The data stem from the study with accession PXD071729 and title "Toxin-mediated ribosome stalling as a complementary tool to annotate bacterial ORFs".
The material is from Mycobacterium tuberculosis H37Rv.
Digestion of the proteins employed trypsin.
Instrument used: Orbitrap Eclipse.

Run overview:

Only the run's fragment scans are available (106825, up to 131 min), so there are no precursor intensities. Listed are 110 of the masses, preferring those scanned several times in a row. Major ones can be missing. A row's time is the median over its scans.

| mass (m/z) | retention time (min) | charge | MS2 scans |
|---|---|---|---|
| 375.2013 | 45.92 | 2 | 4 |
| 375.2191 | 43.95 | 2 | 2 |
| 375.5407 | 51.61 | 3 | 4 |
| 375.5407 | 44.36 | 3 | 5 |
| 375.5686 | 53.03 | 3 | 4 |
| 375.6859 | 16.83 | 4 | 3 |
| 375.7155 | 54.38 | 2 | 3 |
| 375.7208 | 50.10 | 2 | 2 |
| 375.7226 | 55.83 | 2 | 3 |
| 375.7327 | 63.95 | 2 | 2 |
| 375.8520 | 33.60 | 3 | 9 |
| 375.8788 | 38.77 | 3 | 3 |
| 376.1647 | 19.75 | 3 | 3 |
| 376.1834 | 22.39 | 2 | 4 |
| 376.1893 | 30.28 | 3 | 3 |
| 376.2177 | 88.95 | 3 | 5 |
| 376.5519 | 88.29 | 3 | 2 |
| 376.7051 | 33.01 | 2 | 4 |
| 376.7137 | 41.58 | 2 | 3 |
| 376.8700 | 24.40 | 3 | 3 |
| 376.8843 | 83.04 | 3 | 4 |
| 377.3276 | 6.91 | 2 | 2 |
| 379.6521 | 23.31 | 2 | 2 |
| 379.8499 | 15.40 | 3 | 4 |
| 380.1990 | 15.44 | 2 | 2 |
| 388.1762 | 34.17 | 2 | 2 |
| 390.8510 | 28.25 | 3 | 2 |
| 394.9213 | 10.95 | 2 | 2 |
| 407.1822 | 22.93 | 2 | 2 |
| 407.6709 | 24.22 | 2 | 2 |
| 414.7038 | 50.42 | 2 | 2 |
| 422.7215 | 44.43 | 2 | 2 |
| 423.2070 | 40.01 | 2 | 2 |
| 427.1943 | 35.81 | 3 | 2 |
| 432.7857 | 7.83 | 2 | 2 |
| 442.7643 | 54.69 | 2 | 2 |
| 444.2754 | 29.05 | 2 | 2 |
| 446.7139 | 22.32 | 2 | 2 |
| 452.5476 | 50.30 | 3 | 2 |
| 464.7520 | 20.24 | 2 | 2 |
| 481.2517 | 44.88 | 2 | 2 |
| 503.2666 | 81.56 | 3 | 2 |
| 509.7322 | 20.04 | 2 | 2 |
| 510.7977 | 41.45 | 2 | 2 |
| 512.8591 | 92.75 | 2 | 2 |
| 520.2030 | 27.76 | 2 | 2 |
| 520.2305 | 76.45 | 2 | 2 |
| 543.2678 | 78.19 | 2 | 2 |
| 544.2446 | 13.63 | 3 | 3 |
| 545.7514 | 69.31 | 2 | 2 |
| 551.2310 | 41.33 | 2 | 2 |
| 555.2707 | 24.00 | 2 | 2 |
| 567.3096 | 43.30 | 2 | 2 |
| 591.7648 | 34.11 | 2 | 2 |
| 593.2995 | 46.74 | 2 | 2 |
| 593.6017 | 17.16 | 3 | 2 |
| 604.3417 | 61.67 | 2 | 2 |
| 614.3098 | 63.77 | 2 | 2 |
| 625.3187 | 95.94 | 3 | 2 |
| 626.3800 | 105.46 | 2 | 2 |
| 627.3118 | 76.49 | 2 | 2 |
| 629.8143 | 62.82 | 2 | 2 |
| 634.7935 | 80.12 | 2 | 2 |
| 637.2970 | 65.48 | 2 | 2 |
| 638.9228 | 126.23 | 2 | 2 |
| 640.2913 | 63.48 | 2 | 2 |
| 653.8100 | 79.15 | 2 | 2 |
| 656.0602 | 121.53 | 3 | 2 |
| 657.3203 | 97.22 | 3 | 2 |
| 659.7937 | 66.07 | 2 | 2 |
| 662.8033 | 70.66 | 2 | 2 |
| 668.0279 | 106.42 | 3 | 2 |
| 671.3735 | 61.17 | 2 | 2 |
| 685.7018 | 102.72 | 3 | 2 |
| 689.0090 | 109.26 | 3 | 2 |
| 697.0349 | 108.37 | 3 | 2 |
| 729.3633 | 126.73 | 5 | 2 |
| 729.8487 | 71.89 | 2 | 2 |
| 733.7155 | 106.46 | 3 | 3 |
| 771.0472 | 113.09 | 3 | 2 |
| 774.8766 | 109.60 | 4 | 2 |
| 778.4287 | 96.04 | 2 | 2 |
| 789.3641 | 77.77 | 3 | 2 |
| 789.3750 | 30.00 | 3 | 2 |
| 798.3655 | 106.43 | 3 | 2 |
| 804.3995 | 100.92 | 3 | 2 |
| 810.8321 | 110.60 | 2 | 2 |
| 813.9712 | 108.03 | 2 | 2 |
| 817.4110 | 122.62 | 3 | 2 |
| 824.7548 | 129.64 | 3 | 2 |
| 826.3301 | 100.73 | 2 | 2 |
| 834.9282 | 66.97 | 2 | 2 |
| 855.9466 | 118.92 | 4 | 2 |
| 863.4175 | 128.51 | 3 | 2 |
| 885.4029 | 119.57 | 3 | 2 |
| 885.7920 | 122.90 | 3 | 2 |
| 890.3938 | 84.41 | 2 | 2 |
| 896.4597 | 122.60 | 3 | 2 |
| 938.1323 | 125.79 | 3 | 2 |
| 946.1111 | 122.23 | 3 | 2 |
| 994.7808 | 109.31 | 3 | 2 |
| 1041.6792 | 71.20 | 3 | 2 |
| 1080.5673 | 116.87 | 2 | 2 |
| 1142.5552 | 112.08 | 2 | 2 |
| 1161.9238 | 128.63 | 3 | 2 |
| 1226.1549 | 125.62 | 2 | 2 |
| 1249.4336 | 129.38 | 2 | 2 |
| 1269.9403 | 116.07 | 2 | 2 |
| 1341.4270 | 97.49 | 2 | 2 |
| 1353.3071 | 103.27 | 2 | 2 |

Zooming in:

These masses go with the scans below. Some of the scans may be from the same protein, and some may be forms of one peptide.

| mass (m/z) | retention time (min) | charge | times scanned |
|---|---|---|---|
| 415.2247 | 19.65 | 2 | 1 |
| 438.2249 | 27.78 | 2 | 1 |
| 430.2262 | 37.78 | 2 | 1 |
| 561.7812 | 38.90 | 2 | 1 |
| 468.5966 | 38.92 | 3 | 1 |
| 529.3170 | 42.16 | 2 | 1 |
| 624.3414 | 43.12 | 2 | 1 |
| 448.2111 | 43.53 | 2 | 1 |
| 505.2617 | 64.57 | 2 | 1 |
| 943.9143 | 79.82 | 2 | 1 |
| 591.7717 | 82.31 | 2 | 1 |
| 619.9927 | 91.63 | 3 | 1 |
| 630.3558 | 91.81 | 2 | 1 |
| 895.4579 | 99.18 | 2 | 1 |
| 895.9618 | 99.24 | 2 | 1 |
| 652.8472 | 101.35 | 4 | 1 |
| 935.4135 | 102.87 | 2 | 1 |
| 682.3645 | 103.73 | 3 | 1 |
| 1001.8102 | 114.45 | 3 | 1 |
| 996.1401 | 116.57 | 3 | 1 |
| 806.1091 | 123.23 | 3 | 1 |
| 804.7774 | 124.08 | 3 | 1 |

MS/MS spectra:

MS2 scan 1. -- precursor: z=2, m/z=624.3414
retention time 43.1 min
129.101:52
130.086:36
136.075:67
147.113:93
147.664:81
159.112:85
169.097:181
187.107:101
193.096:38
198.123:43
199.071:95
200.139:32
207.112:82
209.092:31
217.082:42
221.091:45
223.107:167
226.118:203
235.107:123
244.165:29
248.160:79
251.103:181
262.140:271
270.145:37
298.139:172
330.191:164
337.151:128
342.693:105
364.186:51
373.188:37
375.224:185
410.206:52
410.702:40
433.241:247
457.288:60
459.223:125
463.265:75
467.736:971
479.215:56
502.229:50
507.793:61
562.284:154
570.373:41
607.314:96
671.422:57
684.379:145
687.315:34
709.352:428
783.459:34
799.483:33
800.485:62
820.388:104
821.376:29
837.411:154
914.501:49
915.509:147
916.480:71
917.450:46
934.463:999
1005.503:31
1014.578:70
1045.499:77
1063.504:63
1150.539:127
Peak annotations: y1 +K (147.113), y2 +P (244.165), y4 +GR (457.288), y5 +I (570.373), y6 +T (671.422), y7 +Q (799.483), y8 +D (914.501), b2 +YA (235.107), y1-H2O (129.101), y1-NH3 (130.086), a2 (207.112), imm Y (136.075)
Top candidate: YAVDQTIGRPK (prob. 0.90)
Source protein: Probable restriction system protein Mrr (mrr, I6Y9K2)
Probably co-isolated: VSEPQFEGQTK/2 at m/z 625.31, with b2 (187.107), y2 (248.160), y4 (433.241), y5 (562.284), y6 (709.352), y7 (837.411), y8 (934.463), y9 (1063.504), y10 (1150.539)

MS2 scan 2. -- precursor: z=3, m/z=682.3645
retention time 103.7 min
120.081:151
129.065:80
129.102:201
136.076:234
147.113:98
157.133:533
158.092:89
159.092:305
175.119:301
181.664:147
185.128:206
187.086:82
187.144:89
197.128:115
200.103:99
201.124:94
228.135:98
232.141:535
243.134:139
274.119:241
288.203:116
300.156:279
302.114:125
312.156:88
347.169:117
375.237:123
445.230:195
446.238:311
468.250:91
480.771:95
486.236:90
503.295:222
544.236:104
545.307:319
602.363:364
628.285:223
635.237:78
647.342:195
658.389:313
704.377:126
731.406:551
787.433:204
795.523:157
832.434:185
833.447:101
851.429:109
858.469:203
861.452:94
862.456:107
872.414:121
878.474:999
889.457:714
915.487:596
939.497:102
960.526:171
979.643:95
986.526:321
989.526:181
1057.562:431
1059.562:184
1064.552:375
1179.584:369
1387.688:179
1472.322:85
Peak annotations: y1 +R (175.119), y2 +G (232.141), y3 +D (347.169), y4 +V (446.238), y5 +V (545.307), y6 +L (658.389), y7 +E (787.433), y8 +A (858.469), y9 +G (915.487), y10 +A (986.526), y11 +A (1057.562), b5 (647.342), b6 +G (704.377), b7 +Q (832.434), b8 +G (889.457), b8 2+ (445.230), b10 +VA (1059.562), b14 (1387.688), y1-NH3 (158.092), b8-NH3 (872.414), internal AG (129.065), internal AAG (200.103), internal GVA (228.135), internal EL (243.134), imm Y (136.076)
Top candidate: VRDYIGQGVAAGAELVVDGR (prob. 0.99)
Source protein: methylmalonate-semialdehyde dehydrogenase (CoA acylating) (mmsA, O53816)
Probably co-isolated: ALDWFEVQSIR/2 at m/z 682.35, with b2 (185.128), y2 (288.203), b3 (300.156), y3 (375.237), b4 (486.236), y4 (503.295), y5 (602.363), y6 (731.406), y7 (878.474), y8 (1064.552), y9 (1179.584)

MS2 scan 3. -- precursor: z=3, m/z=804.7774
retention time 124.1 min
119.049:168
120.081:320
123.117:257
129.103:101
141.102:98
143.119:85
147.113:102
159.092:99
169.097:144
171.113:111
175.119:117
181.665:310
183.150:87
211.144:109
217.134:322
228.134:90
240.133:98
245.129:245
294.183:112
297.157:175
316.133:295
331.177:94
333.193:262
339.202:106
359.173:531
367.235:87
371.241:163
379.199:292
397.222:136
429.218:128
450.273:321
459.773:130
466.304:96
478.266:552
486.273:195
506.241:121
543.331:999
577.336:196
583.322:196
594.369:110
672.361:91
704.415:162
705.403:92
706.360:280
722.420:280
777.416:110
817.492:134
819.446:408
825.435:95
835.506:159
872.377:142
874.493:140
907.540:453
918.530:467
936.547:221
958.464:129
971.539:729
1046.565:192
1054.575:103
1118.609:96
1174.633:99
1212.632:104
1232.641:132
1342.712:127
Peak annotations: y1 +K (147.113), y2 +W (333.193), y4 +PL (543.331), y7 +AM[+15.9949]I (874.493), y8 +P (971.539), y8 2+ (486.273), y9 +F (1118.609), y10 +N (1232.641), b3 +QPL (339.202), b6 +GVV (594.369), b8 +AG (722.420), b9 +I (835.506), b10 +T (936.547), y1-H2O (129.103), y8-CH4SO (907.540), b4-NH3 (379.199), b5-NH3 (478.266), b6-NH3 (577.336), b8-H2O (704.415), b8-NH3 (705.403), b9-H2O (817.492), internal PA-CO (141.102), internal LG-CO (143.119), internal PA (169.097), internal LG (171.113), internal PL-CO (183.150), internal PL (211.144), internal PF-CO (217.134), internal VAG (228.134), internal PF (245.129), internal PAM[+15.9949] (316.133), internal PFN (359.173), internal PLGV (367.235), internal PLW (397.222), internal PAM[+15.9949]I (429.218), internal PLGVV (466.304), internal PFNF (506.241), imm F (120.081), imm W (159.092)
Top candidate: QPLGVVAGITPFNFPAM[+15.9949]IPLWK (prob. 0.99)
Source protein: methylmalonate-semialdehyde dehydrogenase (CoA acylating) (mmsA, O53816)

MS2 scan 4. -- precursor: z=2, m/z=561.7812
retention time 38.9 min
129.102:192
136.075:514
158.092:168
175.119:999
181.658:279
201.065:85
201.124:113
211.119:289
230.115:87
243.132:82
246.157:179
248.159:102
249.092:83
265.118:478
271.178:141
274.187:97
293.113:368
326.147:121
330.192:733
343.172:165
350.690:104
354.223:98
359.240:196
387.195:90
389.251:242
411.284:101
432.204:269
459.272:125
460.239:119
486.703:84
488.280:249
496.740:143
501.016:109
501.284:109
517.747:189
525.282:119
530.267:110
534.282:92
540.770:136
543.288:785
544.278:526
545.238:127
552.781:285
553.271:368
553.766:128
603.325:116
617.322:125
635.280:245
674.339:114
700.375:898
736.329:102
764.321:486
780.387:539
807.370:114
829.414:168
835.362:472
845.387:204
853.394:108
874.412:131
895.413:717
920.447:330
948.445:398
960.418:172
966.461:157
Peak annotations: y1 +R (175.119), y3 +AL (359.240), y4 +E (488.280), y5 +E (617.322), y6 +Y (780.387), y7 +D (895.413), b3 +ARD (343.172), b5 +YE (635.280), b6 +E (764.321), b7 +A (835.362), b8 +L (948.445), y1-NH3 (158.092), y2-NH3 (271.178), y8-NH3 2+ (517.747), b2-NH3 (211.119), b3-NH3 (326.147), a6 (736.329), a8 (920.447), prec-H2O 2+ (552.781), prec-NH3 2+ (553.271), internal YE-CO (265.118), internal YE (293.113), imm Y (136.075)
Top candidate: ARDYEEALR (prob. 0.99)
Source protein: methylmalonate-semialdehyde dehydrogenase (CoA acylating) (mmsA, O53816)

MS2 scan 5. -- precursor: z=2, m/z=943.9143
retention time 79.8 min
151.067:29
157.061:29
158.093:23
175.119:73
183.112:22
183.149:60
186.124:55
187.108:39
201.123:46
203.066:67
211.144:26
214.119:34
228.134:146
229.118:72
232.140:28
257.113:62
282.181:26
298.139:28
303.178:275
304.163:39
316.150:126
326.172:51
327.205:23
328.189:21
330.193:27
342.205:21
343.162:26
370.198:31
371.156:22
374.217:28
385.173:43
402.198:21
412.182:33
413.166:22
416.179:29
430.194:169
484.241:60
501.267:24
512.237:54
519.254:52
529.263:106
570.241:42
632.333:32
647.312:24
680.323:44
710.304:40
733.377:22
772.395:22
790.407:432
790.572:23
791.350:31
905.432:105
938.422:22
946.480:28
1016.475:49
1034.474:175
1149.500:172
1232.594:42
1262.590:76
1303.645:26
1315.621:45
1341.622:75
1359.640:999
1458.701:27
Peak annotations: y1 +R (175.119), y2 +E (304.163), y7 (791.350), y8 +F (938.422), b3 +DVI (328.189), y1-NH3 (158.093), a2 (187.108)
Top candidate: DVIAAM[+15.9949]SDEFGLSDDER picked at isotope +1 (prob. 0.35) or other (prob. 0.65)
Source protein: Probable restriction system protein Mrr (mrr, I6Y9K2), if the peptide is right

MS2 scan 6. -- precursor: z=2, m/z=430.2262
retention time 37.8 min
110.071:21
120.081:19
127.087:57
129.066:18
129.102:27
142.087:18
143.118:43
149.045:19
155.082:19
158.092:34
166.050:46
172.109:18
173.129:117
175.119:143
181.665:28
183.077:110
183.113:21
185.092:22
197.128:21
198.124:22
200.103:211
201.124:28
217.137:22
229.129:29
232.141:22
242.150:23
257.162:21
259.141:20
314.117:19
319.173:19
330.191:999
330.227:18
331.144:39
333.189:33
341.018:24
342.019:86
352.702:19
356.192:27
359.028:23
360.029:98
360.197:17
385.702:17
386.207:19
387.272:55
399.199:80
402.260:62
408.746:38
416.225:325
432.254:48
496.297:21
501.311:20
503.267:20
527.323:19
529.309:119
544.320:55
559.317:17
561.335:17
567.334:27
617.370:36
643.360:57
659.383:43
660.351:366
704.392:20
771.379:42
Peak annotations: y1 +R (175.119), y2 +G (232.141), y3 +S (319.173), y4 +P (416.225), y5 +L (529.309), y6 +M (660.351), b2 +AQ (200.103), b3 +M (331.144), y1-NH3 (158.092), y4-NH3 (399.199), y7-NH3 (771.379), y7-H2O 2+ (385.702), b2-NH3 (183.077), b3-NH3 (314.117), a2 (172.109)
Top candidate: AQMLPSGR (prob. 0.99)
Source protein: Probable restriction system protein Mrr (mrr, I6Y9K2)

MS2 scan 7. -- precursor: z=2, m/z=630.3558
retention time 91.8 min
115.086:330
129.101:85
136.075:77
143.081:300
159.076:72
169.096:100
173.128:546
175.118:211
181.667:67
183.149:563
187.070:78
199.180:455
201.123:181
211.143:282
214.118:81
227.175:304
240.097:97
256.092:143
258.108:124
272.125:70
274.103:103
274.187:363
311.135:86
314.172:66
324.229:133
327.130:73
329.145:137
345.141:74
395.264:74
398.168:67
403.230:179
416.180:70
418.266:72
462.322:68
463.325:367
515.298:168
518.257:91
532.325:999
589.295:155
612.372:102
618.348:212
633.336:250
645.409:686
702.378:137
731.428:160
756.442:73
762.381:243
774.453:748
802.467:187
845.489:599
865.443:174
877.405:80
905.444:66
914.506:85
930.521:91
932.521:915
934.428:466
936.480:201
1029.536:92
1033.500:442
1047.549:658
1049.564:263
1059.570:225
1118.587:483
Peak annotations: y4 (403.230), y5 +D (518.257), y6 +A (589.295), y7 +L (702.378), y8 +Y (865.443), y9 +A (936.480), y10 +L (1049.564), b2 +PI (211.143), b3 +L (324.229), b4 +A (395.264), b9 (914.506), y1-H2O (129.101), y2-NH3 (201.123), a2 (183.149), imm Y (136.075)
Top candidate: PILAYLADGQAK (prob. 0.99)
Source protein: Probable restriction system protein Mrr (mrr, I6Y9K2)

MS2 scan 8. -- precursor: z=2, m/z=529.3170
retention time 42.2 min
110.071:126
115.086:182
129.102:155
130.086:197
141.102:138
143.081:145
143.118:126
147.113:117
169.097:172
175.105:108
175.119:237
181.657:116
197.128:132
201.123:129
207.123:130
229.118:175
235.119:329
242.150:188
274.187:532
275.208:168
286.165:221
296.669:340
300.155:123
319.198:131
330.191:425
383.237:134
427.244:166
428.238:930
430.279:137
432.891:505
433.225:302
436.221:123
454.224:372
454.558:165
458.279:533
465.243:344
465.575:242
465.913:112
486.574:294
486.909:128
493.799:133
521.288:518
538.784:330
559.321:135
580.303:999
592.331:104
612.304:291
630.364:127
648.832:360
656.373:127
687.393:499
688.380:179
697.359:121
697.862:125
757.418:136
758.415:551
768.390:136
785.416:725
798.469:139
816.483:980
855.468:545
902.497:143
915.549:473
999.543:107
Peak annotations: y1 +K (147.113), y2 +K (275.208), y7 (816.483), y8 +V (915.549), y8 2+ (458.279), y9 2+ +A (493.799), b2 +AA (143.081), b3 +V (242.150), y1-H2O (129.102), y1-NH3 (130.086), y7-H2O (798.469), a2 (115.086)
Top candidate: AAVEGEILKK (prob. 0.99)
Source protein: Probable restriction system protein Mrr (mrr, I6Y9K2)
Probably co-isolated: TTPAGAEALAR/2 at m/z 529.29, with y1 (175.119), b3 (300.155), y4 (430.279), y5 (559.321), y8 (758.415), y9 (855.468)

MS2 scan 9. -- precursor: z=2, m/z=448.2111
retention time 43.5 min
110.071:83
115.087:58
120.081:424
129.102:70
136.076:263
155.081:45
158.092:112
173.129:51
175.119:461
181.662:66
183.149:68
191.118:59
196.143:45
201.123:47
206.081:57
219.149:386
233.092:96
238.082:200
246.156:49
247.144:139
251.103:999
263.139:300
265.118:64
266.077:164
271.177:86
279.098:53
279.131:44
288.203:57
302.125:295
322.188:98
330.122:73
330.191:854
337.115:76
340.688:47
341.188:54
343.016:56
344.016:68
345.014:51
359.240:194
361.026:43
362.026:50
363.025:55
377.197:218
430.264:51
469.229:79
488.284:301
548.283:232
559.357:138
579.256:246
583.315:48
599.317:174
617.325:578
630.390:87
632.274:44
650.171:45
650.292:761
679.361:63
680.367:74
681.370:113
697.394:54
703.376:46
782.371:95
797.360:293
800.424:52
Compared with scan 4, the neutral mass is about 227.14 Da lighter. Shared peaks include that scan's y1, y3, y4 and y5.
Peak annotations: y1 +R (175.119), y2 +L (288.203), y3 +A (359.240), y4 +E (488.284), y5 +E (617.325), b2 +DY (279.098), y1-NH3 (158.092), y2-NH3 (271.177), y5-H2O (599.317), a2 (251.103), imm Y (136.076)
Top candidate: DYEEALR (prob. 0.99)
Source protein: methylmalonate-semialdehyde dehydrogenase (CoA acylating) (mmsA, O53816)
Probably co-isolated: VFASDMAR/2 at m/z 448.72, with y2 (246.156), b2 (247.144), y3 (377.197), y5 (579.256), y6 (650.292), y7 (797.360)

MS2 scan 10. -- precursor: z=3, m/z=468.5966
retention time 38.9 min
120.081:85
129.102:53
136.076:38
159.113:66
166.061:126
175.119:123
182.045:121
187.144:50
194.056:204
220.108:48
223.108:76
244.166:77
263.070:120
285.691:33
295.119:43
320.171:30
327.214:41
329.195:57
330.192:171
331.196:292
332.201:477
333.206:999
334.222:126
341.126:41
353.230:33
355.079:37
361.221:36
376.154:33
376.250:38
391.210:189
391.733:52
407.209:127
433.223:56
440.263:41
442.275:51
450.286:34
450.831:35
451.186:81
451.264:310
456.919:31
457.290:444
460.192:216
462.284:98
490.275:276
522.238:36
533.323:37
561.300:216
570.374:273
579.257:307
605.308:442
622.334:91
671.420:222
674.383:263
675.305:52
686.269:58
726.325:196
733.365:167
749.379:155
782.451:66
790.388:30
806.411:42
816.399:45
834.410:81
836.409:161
Against scan 1, the neutral mass is about 156.10 Da heavier. Recurring here: scan 1's y2, y4, y5 and y6. Moved by the same mass: scan 1's b2 to 391.210 (b3 here).
Peak annotations: y2 +PK (244.166), y4 +GR (457.290), y5 +I (570.374), y5 2+ (285.691), y6 +T (671.420), b2 +RY (320.171), b3 +A (391.210), b4 +V (490.275), b5 +D (605.308), b6 +Q (733.365), b7 +T (834.410), y1-H2O (129.102), y4-NH3 (440.263), y7-NH3 (782.451), y7-NH3 2+ (391.733), b7-H2O (816.399), a4 (462.284), internal IGR (327.214), imm Y (136.076)
Top candidate: RYAVDQTIGRPK (prob. 0.99)
Source protein: Probable restriction system protein Mrr (mrr, I6Y9K2)

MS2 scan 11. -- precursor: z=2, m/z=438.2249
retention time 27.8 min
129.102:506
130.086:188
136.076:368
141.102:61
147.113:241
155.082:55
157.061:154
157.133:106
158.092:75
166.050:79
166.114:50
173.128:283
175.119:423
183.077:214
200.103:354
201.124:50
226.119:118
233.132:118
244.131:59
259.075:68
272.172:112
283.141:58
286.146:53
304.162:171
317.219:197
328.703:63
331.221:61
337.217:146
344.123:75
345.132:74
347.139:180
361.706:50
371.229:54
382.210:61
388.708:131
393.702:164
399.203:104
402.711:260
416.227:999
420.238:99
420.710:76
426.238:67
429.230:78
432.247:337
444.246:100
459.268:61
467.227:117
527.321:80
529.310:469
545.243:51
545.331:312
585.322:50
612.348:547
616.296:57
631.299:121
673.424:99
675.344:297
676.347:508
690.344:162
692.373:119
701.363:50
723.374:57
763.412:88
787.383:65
Against scan 6, this peptide measures about 16.00 Da heavier. Shared peaks include that scan's b2, y1, y4 and y5. Shifted by that mass: that scan's b3 to 347.139, y6 to 676.347.
Peak annotations: y1 +R (175.119), y4 +PSG (416.227), y5 +L (529.310), y6 +M[+15.9949] (676.347), y7 2+ +Q (402.711), b2 +AQ (200.103), b3 +M[+15.9949] (347.139), y1-NH3 (158.092), y4-NH3 (399.203), y6-CH4SO (612.348), y7-NH3 (787.383), y7-H2O 2+ (393.702), b2-NH3 (183.077), b3-CH4SO (283.141)
Top candidate: AQM[+15.9949]LPSGR (prob. 0.99)
Source protein: Probable restriction system protein Mrr (mrr, I6Y9K2)

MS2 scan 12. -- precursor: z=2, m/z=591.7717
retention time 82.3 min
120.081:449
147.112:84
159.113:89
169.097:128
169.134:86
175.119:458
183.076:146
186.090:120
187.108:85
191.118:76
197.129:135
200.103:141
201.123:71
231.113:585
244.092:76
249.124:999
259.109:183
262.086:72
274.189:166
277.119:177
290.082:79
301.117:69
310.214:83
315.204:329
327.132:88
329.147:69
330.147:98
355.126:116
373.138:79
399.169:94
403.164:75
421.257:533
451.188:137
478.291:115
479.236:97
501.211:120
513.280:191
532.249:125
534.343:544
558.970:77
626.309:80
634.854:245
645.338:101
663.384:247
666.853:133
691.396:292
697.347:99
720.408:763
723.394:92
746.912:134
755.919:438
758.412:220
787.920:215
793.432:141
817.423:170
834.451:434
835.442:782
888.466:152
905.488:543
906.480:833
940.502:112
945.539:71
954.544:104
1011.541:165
Peak annotations: y4 (451.188), b3 +DGA (244.092), b4 +E (373.138), y6-H2O (645.338), b4-H2O (355.126), imm F (120.081)
Top candidate: DGAEFVIPTM[+15.9949]S (prob. 0.90)
Source protein: methylmalonate-semialdehyde dehydrogenase (CoA acylating) (mmsA, O53816)
Probably co-isolated: VSATC[+57.0215]ELAFGQHGVPAK/3 at m/z 591.30, with y1 (147.112), b2 (187.108), y3 (315.204), y8 (793.432), y9 (940.502), y10 (1011.541)

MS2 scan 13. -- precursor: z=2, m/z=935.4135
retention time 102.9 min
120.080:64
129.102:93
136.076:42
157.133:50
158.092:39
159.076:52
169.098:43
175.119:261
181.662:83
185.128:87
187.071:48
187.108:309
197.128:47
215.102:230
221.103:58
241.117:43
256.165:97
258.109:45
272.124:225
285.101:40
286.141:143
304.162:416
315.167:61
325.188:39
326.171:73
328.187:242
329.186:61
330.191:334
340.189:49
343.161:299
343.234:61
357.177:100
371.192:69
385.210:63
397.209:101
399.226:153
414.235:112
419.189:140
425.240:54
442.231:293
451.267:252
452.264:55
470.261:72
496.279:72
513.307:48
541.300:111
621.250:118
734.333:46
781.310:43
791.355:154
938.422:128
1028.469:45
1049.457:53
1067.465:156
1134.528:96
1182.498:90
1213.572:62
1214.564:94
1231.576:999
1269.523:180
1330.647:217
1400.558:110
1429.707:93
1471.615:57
Peak annotations: y1 +R (175.119), y2 +E (304.162), y3 +D (419.189), y5 +SD (621.250), y6 +L (734.333), y7 +G (791.355), y8 +F (938.422), y9 +E (1067.465), y10 +D (1182.498), y11 +S (1269.523), y12 +M (1400.558), y13 +A (1471.615), b2 +DV (215.102), b3 +I (328.187), b4 +A (399.226), b5 +A (470.261), y1-NH3 (158.092), y9-H2O (1049.457), b12-H2O (1231.576), a2 (187.108), internal IA-CO (157.133), internal IA (185.128), internal IAA (256.165), imm F (120.080)
Top candidate: DVIAAMSDEFGLSDDER (prob. 0.99)
Source protein: Probable restriction system protein Mrr (mrr, I6Y9K2)
Probably co-isolated: GVDAVVVPGGFSYGDYLR/2 at m/z 935.97, with b3 (272.124), b4 (343.161), b5 (442.231), y3 (451.267), b6 (541.300), y10 (1134.528), y12 (1330.647), y13 (1429.707)

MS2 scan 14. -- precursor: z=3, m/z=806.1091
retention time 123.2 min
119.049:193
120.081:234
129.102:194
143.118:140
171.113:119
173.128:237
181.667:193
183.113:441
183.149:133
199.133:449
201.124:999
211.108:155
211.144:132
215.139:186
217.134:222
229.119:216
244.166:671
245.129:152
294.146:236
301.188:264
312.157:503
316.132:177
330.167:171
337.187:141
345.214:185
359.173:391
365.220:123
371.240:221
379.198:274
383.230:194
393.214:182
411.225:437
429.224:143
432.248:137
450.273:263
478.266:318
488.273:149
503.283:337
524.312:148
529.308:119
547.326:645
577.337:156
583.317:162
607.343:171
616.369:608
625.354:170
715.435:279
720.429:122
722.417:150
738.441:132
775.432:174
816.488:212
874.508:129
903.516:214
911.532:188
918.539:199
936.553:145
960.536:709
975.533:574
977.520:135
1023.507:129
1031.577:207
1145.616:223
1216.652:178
Peak annotations: y2 +W[+3.9949]K (337.187), y3 +L (450.273), y4 +P (547.326), y8 (975.533), y8 2+ (488.273), b8 (722.417), b10 +IT (936.553), y1-H2O (129.102), y8-CH4SO (911.532), b4-NH3 (379.198), b5-NH3 (478.266), b6-NH3 (577.337), b10-H2O (918.539), internal PAM[+15.9949] (316.132), internal PFN (359.173), imm F (120.081)
Top candidate: QPLGVVAGITPFNFPAM[+15.9949]IPLW[+3.9949]K (prob. 0.30) or other (prob. 0.70)
Source protein: methylmalonate-semialdehyde dehydrogenase (CoA acylating) (mmsA, O53816), if the peptide is right

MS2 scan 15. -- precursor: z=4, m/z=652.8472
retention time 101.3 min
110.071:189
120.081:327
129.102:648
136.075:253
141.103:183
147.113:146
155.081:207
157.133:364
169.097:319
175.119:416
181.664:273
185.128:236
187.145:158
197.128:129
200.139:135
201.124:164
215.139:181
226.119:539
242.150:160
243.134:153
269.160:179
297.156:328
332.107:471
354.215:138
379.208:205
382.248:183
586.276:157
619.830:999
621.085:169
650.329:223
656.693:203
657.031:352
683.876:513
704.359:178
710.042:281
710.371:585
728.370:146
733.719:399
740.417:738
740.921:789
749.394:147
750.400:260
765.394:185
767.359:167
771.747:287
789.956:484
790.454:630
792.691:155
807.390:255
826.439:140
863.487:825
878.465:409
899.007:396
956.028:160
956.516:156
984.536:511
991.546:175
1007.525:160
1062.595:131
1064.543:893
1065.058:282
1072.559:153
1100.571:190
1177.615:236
Peak annotations: y1 +R (175.119), y11 2+ (619.830), y12 2+ +K (683.876), y13 2+ +L (740.417), y14 2+ +V (789.956), y15 2+ +F (863.487), y16 2+ +A (899.007), y17 2+ +N (956.028), y18 2+ +G (984.536), y18 3+ (656.693), y19 2+ +C[+57.0215] (1064.543), y19 3+ (710.042), y20 3+ +A (733.719), b3 +AGP (226.119), b4 +A (297.156), y3-NH3 (354.215), a4 (269.160), internal PA-CO (141.103), internal GP (155.081), internal AL-CO (157.133), internal PA (169.097), internal AL (185.128), internal VP (197.128), imm F (120.081), y18 3+ isotope (657.031), y19 3+ isotope (710.371), y13 2+ isotope (740.921), y14 2+ isotope (790.454)
Top candidate: AGPALAC[+57.0215]GNAFVLKPSERDPSVPVR (prob. 0.99)
Source protein: methylmalonate-semialdehyde dehydrogenase (CoA acylating) (mmsA, O53816)

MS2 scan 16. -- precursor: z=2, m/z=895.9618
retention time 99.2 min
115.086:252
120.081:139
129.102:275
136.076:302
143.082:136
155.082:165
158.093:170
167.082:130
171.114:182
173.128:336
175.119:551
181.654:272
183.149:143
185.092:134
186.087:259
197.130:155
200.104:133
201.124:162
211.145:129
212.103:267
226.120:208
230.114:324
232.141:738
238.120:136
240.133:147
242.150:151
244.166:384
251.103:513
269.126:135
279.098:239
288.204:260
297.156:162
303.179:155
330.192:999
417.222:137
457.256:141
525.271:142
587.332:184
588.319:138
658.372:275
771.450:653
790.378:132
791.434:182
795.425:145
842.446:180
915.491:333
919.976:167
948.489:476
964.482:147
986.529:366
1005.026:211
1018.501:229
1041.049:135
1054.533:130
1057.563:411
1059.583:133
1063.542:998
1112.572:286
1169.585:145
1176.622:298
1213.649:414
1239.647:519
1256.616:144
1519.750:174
Peak annotations: y1 +R (175.119), y2 +G (232.141), y9 (915.491), y10 +A (986.529), y11 +A (1057.563), y13 +GV (1213.649), b2 +DY (279.098), y1-NH3 (158.093), a2 (251.103), internal AAG (200.104), internal VAA (242.150), imm Y (136.076)
Top candidate: DYIGQGVAAGAELVVDGR picked at isotope +1 (prob. 0.85) or other (prob. 0.15)
Source protein: methylmalonate-semialdehyde dehydrogenase (CoA acylating) (mmsA, O53816)

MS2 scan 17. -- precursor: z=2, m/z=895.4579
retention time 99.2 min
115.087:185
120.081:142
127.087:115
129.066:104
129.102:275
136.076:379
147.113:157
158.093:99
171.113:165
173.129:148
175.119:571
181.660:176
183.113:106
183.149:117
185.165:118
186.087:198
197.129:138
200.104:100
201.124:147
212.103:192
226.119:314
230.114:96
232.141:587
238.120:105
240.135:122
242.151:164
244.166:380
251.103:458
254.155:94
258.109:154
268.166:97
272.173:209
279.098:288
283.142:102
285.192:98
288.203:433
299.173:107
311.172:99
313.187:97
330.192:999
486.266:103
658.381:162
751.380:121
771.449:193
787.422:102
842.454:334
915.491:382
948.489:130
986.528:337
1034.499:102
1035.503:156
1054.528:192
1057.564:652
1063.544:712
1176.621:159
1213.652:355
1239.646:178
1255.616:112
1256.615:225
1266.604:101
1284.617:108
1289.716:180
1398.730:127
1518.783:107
Compared with scan 2, the neutral mass is about 255.17 Da lighter. Shared peaks include scan 2's y1, y2, y9, y10 and y11.
Peak annotations: y1 +R (175.119), y2 +G (232.141), y9 (915.491), y10 +A (986.528), y11 +A (1057.564), y13 +GV (1213.652), y15 +GQ (1398.730), b2 +DY (279.098), y1-NH3 (158.093), a2 (251.103), internal AAG (200.104), internal VAA (242.151), internal GAE (258.109), internal IGQ (299.173), imm Y (136.076)
Top candidate: DYIGQGVAAGAELVVDGR (prob. 0.99)
Source protein: methylmalonate-semialdehyde dehydrogenase (CoA acylating) (mmsA, O53816)

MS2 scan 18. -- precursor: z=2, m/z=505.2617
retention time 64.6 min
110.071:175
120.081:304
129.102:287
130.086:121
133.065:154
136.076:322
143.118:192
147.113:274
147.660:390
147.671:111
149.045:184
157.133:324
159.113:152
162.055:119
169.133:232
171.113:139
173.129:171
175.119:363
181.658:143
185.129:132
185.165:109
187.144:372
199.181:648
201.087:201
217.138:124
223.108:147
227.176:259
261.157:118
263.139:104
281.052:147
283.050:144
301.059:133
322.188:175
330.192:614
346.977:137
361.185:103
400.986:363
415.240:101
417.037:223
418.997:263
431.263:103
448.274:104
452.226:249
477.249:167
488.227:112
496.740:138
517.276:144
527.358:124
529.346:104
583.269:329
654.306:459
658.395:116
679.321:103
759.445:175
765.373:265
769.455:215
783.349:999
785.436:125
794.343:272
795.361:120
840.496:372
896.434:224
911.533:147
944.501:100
Peak annotations: y1 +R (175.119), y4 +GYG (452.226), y5 +M (583.269), y6 +A (654.306), y7 +E (783.349), y8 +L (896.434), b2 +LL (227.176), a2 (199.181), imm Y (136.076)
Top candidate: LLEAMGYGR (prob. 0.99)
Source protein: Probable restriction system protein Mrr (mrr, I6Y9K2)

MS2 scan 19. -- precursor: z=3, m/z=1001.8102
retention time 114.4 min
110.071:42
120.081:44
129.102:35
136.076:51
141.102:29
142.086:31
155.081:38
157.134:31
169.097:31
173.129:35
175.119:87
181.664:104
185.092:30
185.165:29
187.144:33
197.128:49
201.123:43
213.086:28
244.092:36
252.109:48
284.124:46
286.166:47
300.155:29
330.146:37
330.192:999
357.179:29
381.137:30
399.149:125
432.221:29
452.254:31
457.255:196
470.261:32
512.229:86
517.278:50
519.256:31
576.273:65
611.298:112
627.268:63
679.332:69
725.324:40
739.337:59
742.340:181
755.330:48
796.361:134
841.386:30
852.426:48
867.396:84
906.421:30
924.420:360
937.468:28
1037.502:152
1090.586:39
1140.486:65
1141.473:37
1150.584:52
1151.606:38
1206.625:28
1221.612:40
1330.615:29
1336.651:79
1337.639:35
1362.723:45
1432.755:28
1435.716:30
Peak annotations: y1 +R (175.119), y4 +AGE (432.221), y5 +S (519.256), y6 +G (576.273), y7 +Y (739.337), y8 +G (796.361), y9 +A (867.396), y10 +G (924.420), y11 +I (1037.502), y12 +L (1150.584), y13 +A (1221.612), y14 +D (1336.651), y15 +V (1435.716), b2 +NH (252.109), b3 +M[+15.9949] (399.149), b4 +I (512.229), b5 +V (611.298), b6 +M (742.340), b10 (1140.486), b3-H2O (381.137), internal PD-CO (185.092), internal PD (213.086), internal DQ (244.092), internal PDA (284.124), internal ADL (300.155), internal LDQ (357.179), imm H (110.071), imm Y (136.076)
Top candidate: NHM[+15.9949]IVMPDADLDQAVDALIGAGYGSAGER picked at isotope +1 (prob. 0.98)
Source protein: methylmalonate-semialdehyde dehydrogenase (CoA acylating) (mmsA, O53816)

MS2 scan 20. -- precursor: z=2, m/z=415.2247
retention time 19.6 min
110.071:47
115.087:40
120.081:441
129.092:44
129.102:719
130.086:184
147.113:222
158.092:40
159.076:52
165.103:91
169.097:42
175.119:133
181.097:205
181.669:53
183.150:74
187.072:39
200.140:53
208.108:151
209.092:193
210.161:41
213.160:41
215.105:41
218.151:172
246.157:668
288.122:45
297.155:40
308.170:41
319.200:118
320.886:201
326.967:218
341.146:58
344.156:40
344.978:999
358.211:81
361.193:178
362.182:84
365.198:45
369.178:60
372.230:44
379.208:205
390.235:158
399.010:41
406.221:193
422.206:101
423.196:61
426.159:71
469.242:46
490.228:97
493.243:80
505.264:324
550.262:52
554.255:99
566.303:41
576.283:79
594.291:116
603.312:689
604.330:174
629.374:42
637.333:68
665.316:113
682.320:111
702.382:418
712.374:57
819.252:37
Peak annotations: y1 +K (147.113), y2 +A (218.151), y3 +T (319.200), y4 +A (390.235), y5 +D (505.264), y6 +V (604.330), y1-H2O (129.102), y1-NH3 (130.086), y2-H2O (200.140), y4-H2O (372.230), b2-H2O (208.108), b2-NH3 (209.092), b4-H2O (422.206), b5-H2O (493.243), b6-H2O (594.291), prec-H2O 2+ (406.221), internal DAT (288.122)
Top candidate: QPVDATAK (prob. 0.99)
Source protein: Probable restriction system protein Mrr (mrr, I6Y9K2)

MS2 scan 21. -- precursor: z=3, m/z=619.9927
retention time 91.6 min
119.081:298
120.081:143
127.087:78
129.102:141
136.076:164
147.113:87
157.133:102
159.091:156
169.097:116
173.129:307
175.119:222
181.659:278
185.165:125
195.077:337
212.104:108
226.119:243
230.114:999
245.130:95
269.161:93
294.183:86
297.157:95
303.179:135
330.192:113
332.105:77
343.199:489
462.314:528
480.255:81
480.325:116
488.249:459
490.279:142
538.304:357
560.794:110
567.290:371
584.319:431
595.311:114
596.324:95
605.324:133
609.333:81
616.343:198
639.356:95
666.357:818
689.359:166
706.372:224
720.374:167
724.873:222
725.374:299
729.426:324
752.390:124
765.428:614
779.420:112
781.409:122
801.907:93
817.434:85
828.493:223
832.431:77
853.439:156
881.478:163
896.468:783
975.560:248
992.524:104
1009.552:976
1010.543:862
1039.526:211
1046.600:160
Relative to scan 15, the neutral mass is about 750.40 Da lighter. Recurring here: that scan's b3, b4 and y1. Shifted by that mass, divided by the ion's charge: scan 15's y18 2+ to 609.333 (y11 2+ here).
Peak annotations: y1 +R (175.119), y4 +PSE (488.249), y5 +K (616.343), y6 +L (729.426), y7 +V (828.493), y8 +F (975.560), y9 +A (1046.600), y11 2+ +GN (609.333), y12 2+ +C[+57.0215] (689.359), y13 2+ +A (724.873), y14 2+ +L (781.409), b3 +AGP (226.119), b4 +A (297.157), b15-H2O 2+ (725.374), a4 (269.161), internal C[+57.0215]GN (332.105), imm F (120.081)
Top candidate: AGPALAC[+57.0215]GNAFVLKPSER (prob. 0.99)
Source protein: methylmalonate-semialdehyde dehydrogenase (CoA acylating) (mmsA, O53816)
Probably co-isolated: TQLMVVSFTGR/2 at m/z 619.83, with b2 (230.114), b3 (343.199), y4 (480.255), y5 (567.290), y6 (666.357), y7 (765.428), y8 (896.468), y9 (1009.552)

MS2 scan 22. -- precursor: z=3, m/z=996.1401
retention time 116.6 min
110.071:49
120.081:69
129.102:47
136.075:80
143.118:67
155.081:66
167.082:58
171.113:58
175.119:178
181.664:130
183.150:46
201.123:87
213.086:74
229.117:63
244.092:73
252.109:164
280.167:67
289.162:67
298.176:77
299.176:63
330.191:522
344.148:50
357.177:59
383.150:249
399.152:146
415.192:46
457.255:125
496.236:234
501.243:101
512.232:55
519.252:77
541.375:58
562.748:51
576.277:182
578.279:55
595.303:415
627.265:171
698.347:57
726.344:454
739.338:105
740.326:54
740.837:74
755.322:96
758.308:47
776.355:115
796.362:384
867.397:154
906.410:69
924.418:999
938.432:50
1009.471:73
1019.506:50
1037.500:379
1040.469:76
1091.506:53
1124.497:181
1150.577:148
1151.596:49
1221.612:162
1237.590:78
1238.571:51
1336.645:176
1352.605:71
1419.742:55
Peak annotations: y1 +R (175.119), y5 (519.252), y6 +G (576.277), y7 +Y (739.338), y8 +G (796.362), y9 +A (867.397), y10 +G (924.418), y11 +I (1037.500), y12 +L (1150.577), y13 +A (1221.612), y14 +D (1336.645), b2 +NH (252.109), b3 +M (383.150), b4 +I (496.236), b5 +V (595.303), b6 +M (726.344), b8 +PD (938.432), b9 +A (1009.471), b10 +D (1124.497), b10 2+ (562.748), b11 +L (1237.590), b12 +D (1352.605), b13 2+ +Q (740.837), b14 2+ +A (776.355), y4-NH3 (415.192), y5-H2O (501.243), y10-H2O (906.410), y11-H2O (1019.506), b5-NH3 (578.279), a6 (698.347), internal AV-CO (143.118), internal AV (171.113), internal DL-CO (201.123), internal PD (213.086), internal DL (229.117), internal DQ (244.092), internal DLD (344.148), internal LDQ (357.177), internal PDAD (399.152), internal PDADL (512.232), internal PDADLD (627.265), imm H (110.071), imm Y (136.075)
Top candidate: NHMIVMPDADLDQAVDALIGAGYGSAGER (prob. 0.99)
Source protein: methylmalonate-semialdehyde dehydrogenase (CoA acylating) (mmsA, O53816)

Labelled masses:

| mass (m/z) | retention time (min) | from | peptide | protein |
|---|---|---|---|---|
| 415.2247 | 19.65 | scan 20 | QPVDATAK | mrr |
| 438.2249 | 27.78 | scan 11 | AQM[+15.9949]LPSGR | mrr |
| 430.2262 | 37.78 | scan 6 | AQMLPSGR | mrr |
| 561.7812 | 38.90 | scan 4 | ARDYEEALR | mmsA |
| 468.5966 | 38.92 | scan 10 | RYAVDQTIGRPK | mrr |
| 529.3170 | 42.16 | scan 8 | AAVEGEILKK | mrr |
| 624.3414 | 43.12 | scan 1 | YAVDQTIGRPK | mrr |
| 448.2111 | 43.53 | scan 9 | DYEEALR | mmsA |
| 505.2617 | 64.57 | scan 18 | LLEAMGYGR | mrr |
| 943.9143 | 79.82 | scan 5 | DVIAAM[+15.9949]SDEFGLSDDER picked at isotope +1 (only a guess) | mrr, if the peptide is right |
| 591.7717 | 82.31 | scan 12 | DGAEFVIPTM[+15.9949]S | mmsA |
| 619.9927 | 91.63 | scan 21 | AGPALAC[+57.0215]GNAFVLKPSER | mmsA |
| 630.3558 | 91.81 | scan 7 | PILAYLADGQAK | mrr |
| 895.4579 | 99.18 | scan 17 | DYIGQGVAAGAELVVDGR | mmsA |
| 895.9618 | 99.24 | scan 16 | DYIGQGVAAGAELVVDGR picked at isotope +1 | mmsA |
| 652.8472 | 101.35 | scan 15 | AGPALAC[+57.0215]GNAFVLKPSERDPSVPVR | mmsA |
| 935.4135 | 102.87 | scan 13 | DVIAAMSDEFGLSDDER | mrr |
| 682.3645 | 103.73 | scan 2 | VRDYIGQGVAAGAELVVDGR | mmsA |
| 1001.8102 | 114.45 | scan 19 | NHM[+15.9949]IVMPDADLDQAVDALIGAGYGSAGER picked at isotope +1 | mmsA |
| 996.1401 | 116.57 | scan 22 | NHMIVMPDADLDQAVDALIGAGYGSAGER | mmsA |
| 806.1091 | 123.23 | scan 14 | QPLGVVAGITPFNFPAM[+15.9949]IPLW[+3.9949]K (only a guess) | mmsA, if the peptide is right |
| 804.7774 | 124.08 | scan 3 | QPLGVVAGITPFNFPAM[+15.9949]IPLWK | mmsA |

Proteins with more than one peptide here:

- Scans 1, 6, 7, 8, 10, 11, 13, 18 and 20: 8 peptides of Probable restriction system protein Mrr (mrr, I6Y9K2). These scans cover residues 12-23, 27-51, 119-126, 150-159, 175-183 and 218-229 of its 306 residues. Scan 5 may belong here too.
- Scans 2, 3, 4, 9, 12, 15, 16, 17, 19, 21 and 22: 9 peptides of methylmalonate-semialdehyde dehydrogenase (CoA acylating) (mmsA, O53816). These scans cover residues 139-185, 253-281, 334-353, 406-414 and 500-510 of its 510 residues. Scan 14 may belong here too.